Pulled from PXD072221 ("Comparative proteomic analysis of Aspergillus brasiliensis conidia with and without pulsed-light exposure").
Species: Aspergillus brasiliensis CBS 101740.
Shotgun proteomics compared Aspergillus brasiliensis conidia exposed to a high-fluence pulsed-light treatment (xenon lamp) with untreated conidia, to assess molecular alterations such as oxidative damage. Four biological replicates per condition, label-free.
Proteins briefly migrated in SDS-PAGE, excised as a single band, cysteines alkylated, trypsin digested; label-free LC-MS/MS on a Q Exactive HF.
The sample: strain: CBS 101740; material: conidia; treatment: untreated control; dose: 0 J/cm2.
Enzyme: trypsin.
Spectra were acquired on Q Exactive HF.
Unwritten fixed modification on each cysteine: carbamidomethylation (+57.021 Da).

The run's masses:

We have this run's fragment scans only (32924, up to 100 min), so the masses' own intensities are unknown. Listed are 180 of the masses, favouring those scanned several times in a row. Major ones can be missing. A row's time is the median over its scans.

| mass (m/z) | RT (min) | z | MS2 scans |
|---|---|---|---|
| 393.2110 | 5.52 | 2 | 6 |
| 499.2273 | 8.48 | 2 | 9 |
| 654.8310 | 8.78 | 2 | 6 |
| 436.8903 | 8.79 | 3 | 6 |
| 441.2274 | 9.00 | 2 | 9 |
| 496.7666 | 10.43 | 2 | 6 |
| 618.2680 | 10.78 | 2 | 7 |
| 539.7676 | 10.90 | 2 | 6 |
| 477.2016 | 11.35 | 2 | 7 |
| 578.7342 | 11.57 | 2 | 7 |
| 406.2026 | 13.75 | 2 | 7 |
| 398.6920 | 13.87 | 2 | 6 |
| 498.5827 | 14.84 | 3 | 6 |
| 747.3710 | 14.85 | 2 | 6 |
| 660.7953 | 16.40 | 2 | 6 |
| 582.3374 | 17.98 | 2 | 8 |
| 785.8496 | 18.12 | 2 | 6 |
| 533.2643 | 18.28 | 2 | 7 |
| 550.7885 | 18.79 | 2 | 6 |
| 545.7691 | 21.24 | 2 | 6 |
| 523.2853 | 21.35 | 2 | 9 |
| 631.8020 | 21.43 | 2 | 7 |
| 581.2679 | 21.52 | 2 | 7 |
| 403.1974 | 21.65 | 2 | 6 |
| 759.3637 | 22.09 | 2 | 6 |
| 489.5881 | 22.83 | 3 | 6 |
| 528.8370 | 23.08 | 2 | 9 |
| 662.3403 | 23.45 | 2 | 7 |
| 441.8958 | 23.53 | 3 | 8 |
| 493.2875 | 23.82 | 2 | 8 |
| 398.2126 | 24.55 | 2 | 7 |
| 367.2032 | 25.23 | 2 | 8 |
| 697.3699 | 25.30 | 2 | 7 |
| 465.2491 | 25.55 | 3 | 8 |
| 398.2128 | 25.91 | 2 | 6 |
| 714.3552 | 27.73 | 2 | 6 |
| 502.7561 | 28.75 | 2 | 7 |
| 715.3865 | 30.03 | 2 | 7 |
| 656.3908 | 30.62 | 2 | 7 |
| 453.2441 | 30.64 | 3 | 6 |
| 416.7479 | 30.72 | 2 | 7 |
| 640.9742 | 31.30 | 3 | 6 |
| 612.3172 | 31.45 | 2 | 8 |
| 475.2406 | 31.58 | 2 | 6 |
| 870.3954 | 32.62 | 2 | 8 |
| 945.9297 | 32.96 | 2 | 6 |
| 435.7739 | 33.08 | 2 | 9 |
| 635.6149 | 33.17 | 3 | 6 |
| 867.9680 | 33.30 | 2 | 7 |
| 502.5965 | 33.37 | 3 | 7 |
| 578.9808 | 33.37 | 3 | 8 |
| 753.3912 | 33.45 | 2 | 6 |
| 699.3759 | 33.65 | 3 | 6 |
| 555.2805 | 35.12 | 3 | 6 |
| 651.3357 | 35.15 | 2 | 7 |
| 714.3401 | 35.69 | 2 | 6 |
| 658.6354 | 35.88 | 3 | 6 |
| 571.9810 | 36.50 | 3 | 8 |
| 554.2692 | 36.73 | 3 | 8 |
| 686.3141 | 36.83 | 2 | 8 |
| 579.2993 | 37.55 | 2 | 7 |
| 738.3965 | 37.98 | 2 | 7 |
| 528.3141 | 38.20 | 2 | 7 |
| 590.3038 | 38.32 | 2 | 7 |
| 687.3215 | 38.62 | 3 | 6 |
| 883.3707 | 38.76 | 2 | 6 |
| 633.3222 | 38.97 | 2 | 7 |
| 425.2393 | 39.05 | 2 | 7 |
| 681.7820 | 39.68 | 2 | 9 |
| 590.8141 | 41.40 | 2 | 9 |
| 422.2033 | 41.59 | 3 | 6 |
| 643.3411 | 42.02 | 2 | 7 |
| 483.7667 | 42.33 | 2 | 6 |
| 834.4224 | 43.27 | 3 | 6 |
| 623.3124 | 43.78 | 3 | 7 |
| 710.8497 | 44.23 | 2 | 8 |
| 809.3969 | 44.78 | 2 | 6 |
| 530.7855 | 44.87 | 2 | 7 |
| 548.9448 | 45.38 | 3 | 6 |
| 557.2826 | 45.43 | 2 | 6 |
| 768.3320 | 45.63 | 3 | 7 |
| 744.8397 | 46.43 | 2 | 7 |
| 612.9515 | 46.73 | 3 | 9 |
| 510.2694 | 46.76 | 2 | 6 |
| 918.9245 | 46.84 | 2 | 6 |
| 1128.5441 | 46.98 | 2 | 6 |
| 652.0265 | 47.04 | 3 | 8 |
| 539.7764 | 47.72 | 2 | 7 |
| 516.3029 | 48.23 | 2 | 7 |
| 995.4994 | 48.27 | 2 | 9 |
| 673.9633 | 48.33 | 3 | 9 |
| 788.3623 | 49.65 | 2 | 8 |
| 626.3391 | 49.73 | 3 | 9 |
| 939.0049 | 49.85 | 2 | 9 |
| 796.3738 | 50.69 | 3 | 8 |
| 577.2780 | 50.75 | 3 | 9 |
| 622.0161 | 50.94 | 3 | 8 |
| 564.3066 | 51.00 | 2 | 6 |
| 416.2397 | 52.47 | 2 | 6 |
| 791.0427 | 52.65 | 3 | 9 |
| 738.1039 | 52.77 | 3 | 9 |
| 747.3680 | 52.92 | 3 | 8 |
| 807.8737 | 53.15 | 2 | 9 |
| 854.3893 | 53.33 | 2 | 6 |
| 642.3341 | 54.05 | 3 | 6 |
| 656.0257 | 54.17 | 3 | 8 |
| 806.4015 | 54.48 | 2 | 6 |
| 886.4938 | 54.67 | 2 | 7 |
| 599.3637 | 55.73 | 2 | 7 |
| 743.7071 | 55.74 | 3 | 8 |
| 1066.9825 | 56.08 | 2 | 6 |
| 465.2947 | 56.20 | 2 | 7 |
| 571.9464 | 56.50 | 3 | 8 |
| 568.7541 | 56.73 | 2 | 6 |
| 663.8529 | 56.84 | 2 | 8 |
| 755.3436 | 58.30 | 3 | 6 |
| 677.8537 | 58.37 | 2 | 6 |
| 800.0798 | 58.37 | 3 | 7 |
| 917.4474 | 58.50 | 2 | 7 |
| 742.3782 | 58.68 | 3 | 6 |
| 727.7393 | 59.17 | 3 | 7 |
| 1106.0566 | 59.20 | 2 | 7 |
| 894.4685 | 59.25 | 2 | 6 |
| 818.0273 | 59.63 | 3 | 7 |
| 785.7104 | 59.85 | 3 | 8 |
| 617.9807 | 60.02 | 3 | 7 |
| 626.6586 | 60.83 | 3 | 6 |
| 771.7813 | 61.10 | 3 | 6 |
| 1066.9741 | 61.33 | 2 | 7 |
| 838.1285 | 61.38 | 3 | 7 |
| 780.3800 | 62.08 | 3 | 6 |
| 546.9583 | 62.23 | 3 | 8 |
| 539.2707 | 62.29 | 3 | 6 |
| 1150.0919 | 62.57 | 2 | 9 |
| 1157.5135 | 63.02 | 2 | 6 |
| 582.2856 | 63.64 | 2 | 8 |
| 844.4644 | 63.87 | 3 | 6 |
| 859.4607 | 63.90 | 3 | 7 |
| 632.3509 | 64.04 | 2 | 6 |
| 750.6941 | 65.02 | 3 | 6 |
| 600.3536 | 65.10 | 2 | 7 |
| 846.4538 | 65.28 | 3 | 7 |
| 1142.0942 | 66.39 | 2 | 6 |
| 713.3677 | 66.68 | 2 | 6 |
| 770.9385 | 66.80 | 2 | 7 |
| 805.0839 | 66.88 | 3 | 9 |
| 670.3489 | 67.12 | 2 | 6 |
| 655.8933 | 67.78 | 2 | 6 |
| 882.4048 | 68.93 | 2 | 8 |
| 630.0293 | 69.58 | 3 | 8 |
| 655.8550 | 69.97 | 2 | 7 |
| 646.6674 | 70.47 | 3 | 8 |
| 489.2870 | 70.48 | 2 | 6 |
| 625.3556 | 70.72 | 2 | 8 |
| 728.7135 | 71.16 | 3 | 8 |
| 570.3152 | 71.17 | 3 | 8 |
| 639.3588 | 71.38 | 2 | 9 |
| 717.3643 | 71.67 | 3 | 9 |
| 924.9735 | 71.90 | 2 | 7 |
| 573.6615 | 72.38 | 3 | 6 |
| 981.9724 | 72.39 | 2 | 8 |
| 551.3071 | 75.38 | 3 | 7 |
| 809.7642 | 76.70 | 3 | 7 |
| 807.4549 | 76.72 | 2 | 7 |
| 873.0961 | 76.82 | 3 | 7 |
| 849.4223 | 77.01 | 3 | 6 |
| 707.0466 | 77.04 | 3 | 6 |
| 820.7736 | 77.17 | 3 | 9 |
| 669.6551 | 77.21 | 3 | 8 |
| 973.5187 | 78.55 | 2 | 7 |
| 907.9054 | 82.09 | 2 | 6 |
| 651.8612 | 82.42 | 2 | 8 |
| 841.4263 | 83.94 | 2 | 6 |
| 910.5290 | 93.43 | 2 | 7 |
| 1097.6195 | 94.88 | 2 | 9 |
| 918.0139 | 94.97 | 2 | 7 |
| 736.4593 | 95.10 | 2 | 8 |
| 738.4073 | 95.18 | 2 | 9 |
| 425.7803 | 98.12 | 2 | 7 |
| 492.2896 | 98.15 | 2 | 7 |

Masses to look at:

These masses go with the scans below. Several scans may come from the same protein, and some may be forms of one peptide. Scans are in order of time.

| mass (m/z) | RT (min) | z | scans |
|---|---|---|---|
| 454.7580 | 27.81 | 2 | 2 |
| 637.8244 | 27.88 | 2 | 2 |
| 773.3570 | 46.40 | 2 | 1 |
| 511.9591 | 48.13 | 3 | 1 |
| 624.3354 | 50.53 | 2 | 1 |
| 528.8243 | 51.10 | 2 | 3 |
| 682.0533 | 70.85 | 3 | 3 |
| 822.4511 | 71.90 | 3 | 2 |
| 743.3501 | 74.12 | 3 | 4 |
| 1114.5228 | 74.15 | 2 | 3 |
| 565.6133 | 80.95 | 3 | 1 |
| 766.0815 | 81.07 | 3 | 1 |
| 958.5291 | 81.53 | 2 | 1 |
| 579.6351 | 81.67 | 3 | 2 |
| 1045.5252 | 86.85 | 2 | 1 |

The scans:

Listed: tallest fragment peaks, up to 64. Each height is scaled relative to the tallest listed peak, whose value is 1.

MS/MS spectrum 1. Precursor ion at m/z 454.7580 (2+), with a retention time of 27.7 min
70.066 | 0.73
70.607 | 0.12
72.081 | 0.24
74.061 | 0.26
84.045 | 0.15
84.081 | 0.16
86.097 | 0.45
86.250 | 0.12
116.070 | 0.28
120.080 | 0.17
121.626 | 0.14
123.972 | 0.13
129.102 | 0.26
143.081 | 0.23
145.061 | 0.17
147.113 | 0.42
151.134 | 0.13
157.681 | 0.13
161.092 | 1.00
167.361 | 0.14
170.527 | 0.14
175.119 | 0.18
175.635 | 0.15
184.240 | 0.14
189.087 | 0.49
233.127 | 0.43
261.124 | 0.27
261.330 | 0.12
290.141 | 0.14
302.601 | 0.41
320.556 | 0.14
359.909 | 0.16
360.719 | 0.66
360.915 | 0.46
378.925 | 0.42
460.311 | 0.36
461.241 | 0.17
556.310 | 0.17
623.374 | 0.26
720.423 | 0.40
Match: no peptide assigned

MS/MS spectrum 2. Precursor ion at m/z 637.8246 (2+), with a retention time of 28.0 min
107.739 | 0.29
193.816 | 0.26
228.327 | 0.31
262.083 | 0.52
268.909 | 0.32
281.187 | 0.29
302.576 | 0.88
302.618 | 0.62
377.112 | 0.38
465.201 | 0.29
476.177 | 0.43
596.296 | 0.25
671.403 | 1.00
Match: M(ox)NDVQPGALVSK, probability 90%
Source protein: Aminopeptidase (ASPBRDRAFT_45582, A0A1L9UCC8)
Peak annotations:
mz,ion
671.403,y7
262.083,b2
377.112,b3
476.177,b4

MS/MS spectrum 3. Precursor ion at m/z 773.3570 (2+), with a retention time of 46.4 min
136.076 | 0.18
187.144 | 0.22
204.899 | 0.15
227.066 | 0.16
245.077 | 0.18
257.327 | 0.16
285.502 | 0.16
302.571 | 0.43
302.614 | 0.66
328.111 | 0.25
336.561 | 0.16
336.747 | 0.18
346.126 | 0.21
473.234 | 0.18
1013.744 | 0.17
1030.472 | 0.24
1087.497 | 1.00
Match: EDTIGGLGQDSYYK, probability 90%
Source protein: Aminopeptidase (ASPBRDRAFT_45582, A0A1L9UCC8)
Peak annotations:
mz,ion
473.234,y3
1030.472,y9
1087.497,y10
245.077,b2
346.126,b3
227.066,b2-H2O
328.111,b3-H2O
136.076,imm(Y)

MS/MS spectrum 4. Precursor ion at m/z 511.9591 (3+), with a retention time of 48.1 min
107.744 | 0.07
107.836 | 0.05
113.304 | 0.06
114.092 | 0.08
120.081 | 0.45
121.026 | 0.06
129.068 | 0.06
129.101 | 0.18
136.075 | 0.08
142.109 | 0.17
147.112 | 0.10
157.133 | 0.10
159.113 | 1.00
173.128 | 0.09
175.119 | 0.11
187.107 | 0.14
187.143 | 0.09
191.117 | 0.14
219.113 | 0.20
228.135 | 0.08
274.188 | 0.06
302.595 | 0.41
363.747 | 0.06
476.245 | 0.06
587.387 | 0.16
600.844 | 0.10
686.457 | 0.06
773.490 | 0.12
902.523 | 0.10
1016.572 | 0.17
Match: SVFALNESVAAGLKK, probability 99%
Source protein: Aminopeptidase (ASPBRDRAFT_45582, A0A1L9UCC8)
Peak annotations:
mz,ion
147.112,y1
587.387,y6
686.457,y7
773.490,y8
902.523,y9
1016.572,y10
600.844,y12++
187.107,b2
129.101,y1-H2O
159.113,a2
191.117,FA-CO internal
219.113,FA internal
228.135,LN internal
120.081,imm(F)

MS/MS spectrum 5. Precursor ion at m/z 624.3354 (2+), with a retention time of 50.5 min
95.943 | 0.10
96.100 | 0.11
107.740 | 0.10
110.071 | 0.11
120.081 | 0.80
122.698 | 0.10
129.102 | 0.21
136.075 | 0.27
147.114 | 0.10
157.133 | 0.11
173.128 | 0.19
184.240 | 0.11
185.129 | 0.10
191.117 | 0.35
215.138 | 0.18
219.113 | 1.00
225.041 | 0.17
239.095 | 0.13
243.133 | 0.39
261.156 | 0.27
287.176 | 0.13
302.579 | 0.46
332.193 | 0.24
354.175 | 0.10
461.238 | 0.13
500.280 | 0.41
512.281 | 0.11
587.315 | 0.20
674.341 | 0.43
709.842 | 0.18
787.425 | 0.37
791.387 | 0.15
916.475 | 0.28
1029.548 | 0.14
Match: FALELSSPAANK, probability 99%
Source protein: Aminopeptidase (ASPBRDRAFT_45582, A0A1L9UCC8)
Peak annotations:
mz,ion
147.114,y1
261.156,y2
500.280,y5
587.315,y6
674.341,y7
787.425,y8
1029.548,y10
219.113,b2
332.193,b3
461.238,b4
916.475,b9
129.102,y1-H2O
191.117,a2
157.133,AL-CO internal
185.129,AL internal
215.138,LE-CO internal
243.133,LE internal
354.175,PAAN internal
120.081,imm(F)

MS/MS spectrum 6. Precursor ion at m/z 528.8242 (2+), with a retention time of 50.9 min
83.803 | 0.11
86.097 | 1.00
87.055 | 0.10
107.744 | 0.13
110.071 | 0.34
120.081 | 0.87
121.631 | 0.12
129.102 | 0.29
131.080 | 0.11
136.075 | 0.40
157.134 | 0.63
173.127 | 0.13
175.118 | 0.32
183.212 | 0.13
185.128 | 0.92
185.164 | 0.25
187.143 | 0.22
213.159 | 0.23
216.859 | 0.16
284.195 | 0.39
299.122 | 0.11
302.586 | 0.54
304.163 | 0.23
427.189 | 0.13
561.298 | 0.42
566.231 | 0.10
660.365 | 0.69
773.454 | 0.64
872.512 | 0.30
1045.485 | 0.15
Match: ALVIVADSIR, probability 99%
Source protein: Aminopeptidase (ASPBRDRAFT_45582, A0A1L9UCC8)
Peak annotations:
mz,ion
175.118,y1
561.298,y5
660.365,y6
773.454,y7
872.512,y8
185.128,b2
284.195,b3
157.134,a2
185.164,LV-CO internal
213.159,LV internal
86.097,imm(L/I)

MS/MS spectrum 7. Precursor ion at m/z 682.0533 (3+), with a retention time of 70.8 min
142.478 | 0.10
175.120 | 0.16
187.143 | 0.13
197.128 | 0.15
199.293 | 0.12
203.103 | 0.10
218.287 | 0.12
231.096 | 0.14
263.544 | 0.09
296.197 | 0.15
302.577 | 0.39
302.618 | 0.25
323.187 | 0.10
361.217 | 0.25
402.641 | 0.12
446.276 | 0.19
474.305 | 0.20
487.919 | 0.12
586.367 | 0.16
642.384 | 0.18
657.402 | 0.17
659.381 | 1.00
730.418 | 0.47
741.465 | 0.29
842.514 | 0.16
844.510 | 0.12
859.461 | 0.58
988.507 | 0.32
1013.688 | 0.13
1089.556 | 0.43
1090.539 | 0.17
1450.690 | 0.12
Match: KIGFPVVTITEEAGQLSVR, probability 99%
Source protein: Aminopeptidase (ASPBRDRAFT_45582, A0A1L9UCC8)
Peak annotations:
mz,ion
175.120,y1
361.217,y3
474.305,y4
659.381,y6
730.418,y7
859.461,y8
988.507,y9
1089.556,y10
446.276,b4
741.465,b7
842.514,b8
197.128,PV internal
203.103,TE-CO internal
231.096,TE internal
296.197,PVV internal

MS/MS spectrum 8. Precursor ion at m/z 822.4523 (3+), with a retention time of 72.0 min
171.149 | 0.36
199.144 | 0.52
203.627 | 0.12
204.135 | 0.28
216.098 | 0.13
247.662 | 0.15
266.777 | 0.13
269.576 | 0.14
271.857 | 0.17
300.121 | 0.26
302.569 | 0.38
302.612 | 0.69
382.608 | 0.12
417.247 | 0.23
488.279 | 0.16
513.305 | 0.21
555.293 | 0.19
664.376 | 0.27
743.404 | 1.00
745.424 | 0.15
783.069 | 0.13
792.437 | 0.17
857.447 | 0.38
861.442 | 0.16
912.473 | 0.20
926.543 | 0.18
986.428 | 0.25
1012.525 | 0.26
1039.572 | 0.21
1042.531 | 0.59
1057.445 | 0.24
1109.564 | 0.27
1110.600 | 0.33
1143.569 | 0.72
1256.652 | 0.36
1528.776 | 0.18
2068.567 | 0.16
Match: VVVSQVAELGGAVITGQNPASAGGVGK, probability 90%
Source protein: D-lactate dehydratase (ASPBRDRAFT_55425, A0A1L9UKH0)
Peak annotations:
mz,ion
204.135,y2
417.247,y5
488.279,y6
743.404,y9
857.447,y10
1042.531,y12
1143.569,y13
1256.652,y14
199.144,b2
513.305,b5
1039.572,b11
1110.600,b12
171.149,a2
216.098,SQ internal

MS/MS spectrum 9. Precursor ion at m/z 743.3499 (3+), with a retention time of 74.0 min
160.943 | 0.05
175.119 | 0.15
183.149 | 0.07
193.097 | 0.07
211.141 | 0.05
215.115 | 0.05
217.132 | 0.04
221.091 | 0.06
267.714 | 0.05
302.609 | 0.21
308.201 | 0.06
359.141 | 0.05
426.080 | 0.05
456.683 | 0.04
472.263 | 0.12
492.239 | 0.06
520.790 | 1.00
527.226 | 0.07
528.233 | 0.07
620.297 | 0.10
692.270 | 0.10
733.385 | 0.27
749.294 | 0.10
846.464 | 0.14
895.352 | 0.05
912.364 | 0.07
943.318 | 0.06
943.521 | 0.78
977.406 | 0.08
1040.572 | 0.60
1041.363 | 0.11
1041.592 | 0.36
Match: NPM(ox)SVM(ox)GYEFPPLLQTTDR, probability 99%
Source protein: Peptidase metallopeptidase domain-containing protein (ASPBRDRAFT_36076, A0A1L9UZ32)
Peak annotations:
mz,ion
175.119,y1
492.239,y4
620.297,y5
733.385,y6
846.464,y7
943.521,y8
472.263,y8++
1040.572,y9
520.790,y9++
359.141,b3
692.270,b6
749.294,b7
912.364,b8
527.226,b5-H2O
977.406,b9-CH4SO
193.097,GY-CO internal
221.091,GY internal

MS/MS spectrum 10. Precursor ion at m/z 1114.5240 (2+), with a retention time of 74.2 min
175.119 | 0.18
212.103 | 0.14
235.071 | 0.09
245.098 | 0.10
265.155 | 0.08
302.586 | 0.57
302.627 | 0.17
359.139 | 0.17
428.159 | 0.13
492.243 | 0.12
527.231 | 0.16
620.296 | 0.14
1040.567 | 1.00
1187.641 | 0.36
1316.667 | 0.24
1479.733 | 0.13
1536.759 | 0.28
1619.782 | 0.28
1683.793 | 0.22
The same neutral mass as scan 9, in a different charge state and at about the same time. The peaks in common include that scan's b3, y1, y4, y5 and y9.
Match: NPM(ox)SVM(ox)GYEFPPLLQTTDR, probability 99%
Source protein: Peptidase metallopeptidase domain-containing protein (ASPBRDRAFT_36076, A0A1L9UZ32)
Peak annotations:
mz,ion
175.119,y1
492.243,y4
620.296,y5
1040.567,y9
1187.641,y10
1316.667,y11
1479.733,y12
1536.759,y13
1683.793,y14
212.103,b2
359.139,b3
428.159,b4-H2O
527.231,b5-H2O
235.071,M(ox)S internal

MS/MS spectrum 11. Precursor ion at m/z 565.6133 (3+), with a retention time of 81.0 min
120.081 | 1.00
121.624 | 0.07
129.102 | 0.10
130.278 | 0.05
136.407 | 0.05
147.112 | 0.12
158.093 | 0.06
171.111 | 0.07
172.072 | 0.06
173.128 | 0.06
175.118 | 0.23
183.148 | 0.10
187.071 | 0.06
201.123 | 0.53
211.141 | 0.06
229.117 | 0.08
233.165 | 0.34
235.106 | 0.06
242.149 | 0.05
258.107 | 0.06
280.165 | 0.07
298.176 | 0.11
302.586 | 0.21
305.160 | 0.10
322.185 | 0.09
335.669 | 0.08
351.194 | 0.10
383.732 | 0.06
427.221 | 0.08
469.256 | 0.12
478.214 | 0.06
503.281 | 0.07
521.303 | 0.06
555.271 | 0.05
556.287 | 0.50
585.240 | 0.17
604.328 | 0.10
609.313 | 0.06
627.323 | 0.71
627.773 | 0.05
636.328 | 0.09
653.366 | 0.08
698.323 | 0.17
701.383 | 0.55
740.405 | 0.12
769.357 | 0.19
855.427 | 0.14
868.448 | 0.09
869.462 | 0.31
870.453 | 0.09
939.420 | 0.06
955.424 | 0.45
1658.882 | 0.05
Match: FANHDIAADIASFFR, probability 99%
Source protein: Aminopeptidase (ASPBRDRAFT_45582, A0A1L9UCC8)
Peak annotations:
mz,ion
175.118,y1
322.185,y2
469.256,y3
556.287,y4
627.323,y5
740.405,y6
855.427,y7
585.240,b5
698.323,b6
769.357,b7
955.424,b9
478.214,b9++
158.093,y1-NH3
609.313,y5-H2O
305.160,a3
187.071,AD internal
201.123,DI-CO internal
229.117,DI internal
235.106,SF internal
258.107,AAD internal
120.081,imm(F)

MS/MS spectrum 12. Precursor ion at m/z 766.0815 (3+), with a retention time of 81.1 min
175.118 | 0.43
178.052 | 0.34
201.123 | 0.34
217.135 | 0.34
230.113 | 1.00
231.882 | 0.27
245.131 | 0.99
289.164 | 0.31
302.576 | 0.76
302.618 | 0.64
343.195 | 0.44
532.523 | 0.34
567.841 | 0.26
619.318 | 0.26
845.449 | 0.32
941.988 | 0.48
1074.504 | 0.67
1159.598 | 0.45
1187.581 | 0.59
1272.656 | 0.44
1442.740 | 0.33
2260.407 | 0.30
Match: TQLAPETLGLIWQIADKENR, probability 90%
Source protein: Actin cytoskeleton-regulatory complex protein END3 (ASPBRDRAFT_193607, A0A1L9UTR0)
Peak annotations:
mz,ion
175.118,y1
289.164,y2
845.449,y7
1159.598,y9
1272.656,y10
941.988,y16++
230.113,b2
343.195,b3

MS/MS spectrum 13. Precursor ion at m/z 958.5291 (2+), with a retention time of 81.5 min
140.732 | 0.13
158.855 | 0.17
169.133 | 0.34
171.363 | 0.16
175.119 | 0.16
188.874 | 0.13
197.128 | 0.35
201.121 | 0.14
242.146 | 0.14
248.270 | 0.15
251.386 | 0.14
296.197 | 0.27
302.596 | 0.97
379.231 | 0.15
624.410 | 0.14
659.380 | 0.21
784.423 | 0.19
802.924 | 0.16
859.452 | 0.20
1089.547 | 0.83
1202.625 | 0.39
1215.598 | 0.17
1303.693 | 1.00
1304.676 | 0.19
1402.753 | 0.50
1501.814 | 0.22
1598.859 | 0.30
Against scan 7, the neutral mass is about 128.09 Da lighter. Shared peaks include that scan's y1, y6, y8 and y10.
Match: IGFPVVTITEEAGQLSVR, probability 99%
Source protein: Aminopeptidase (ASPBRDRAFT_45582, A0A1L9UCC8)
Peak annotations:
mz,ion
175.119,y1
659.380,y6
859.452,y8
1089.547,y10
1202.625,y11
1303.693,y12
1402.753,y13
1501.814,y14
1598.859,y15
169.133,PV-CO internal
197.128,PV internal
201.121,VT internal
296.197,PVV internal

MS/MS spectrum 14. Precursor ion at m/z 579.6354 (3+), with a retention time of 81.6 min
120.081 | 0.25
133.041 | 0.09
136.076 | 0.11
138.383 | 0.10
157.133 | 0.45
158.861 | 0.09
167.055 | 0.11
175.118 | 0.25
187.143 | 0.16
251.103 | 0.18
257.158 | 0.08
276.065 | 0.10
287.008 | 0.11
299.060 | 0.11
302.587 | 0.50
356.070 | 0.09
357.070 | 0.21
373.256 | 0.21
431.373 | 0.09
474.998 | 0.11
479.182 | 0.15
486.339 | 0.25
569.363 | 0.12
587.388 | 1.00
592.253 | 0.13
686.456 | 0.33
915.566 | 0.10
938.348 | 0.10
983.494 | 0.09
Match: no reliable match

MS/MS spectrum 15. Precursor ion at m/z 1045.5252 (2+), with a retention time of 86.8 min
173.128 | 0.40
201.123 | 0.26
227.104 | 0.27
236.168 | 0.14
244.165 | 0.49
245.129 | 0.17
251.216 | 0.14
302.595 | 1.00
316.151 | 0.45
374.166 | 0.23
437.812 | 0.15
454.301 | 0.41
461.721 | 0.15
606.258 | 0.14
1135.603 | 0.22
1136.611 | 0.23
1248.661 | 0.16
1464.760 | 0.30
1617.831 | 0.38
Match: TVDYFSEIFEIEYPLPK, probability 90%
Source protein: Aminopeptidase (ASPBRDRAFT_45582, A0A1L9UCC8)
Peak annotations:
mz,ion
244.165,y2
454.301,y4
1135.603,y9
1464.760,y12
201.123,b2
316.151,b3
173.128,a2
1136.611,y9 13C

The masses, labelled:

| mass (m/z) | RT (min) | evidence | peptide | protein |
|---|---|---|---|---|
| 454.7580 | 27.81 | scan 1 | unassigned | - |
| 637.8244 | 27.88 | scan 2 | M(ox)NDVQPGALVSK | Aminopeptidase (A0A1L9UCC8) |
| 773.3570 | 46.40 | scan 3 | EDTIGGLGQDSYYK | Aminopeptidase (A0A1L9UCC8) |
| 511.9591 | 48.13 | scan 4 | SVFALNESVAAGLKK | Aminopeptidase (A0A1L9UCC8) |
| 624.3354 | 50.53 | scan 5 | FALELSSPAANK | Aminopeptidase (A0A1L9UCC8) |
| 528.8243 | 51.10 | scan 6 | ALVIVADSIR | Aminopeptidase (A0A1L9UCC8) |
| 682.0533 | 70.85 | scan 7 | KIGFPVVTITEEAGQLSVR | Aminopeptidase (A0A1L9UCC8) |
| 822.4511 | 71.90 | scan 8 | VVVSQVAELGGAVITGQNPASAGGVGK | D-lactate dehydratase (A0A1L9UKH0) |
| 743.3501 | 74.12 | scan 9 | NPM(ox)SVM(ox)GYEFPPLLQTTDR | Peptidase metallopeptidase domain-containing protein (A0A1L9UZ32) |
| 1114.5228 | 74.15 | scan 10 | NPM(ox)SVM(ox)GYEFPPLLQTTDR | Peptidase metallopeptidase domain-containing protein (A0A1L9UZ32) |
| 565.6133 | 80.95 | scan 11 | FANHDIAADIASFFR | Aminopeptidase (A0A1L9UCC8) |
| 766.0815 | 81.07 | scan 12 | TQLAPETLGLIWQIADKENR | Actin cytoskeleton-regulatory complex protein END3 (A0A1L9UTR0) |
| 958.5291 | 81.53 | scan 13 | IGFPVVTITEEAGQLSVR | Aminopeptidase (A0A1L9UCC8) |
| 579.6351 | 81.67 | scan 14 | unassigned | - |
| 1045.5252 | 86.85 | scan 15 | TVDYFSEIFEIEYPLPK | Aminopeptidase (A0A1L9UCC8) |

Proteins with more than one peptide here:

- Scans 2, 3, 4, 5, 6, 7, 11, 13 and 15: 9 peptides of Aminopeptidase (ASPBRDRAFT_45582, A0A1L9UCC8). These scans cover residues 354-370, 566-584, 615-640, 722-748, 920-934 and 944-953 of its 976 residues.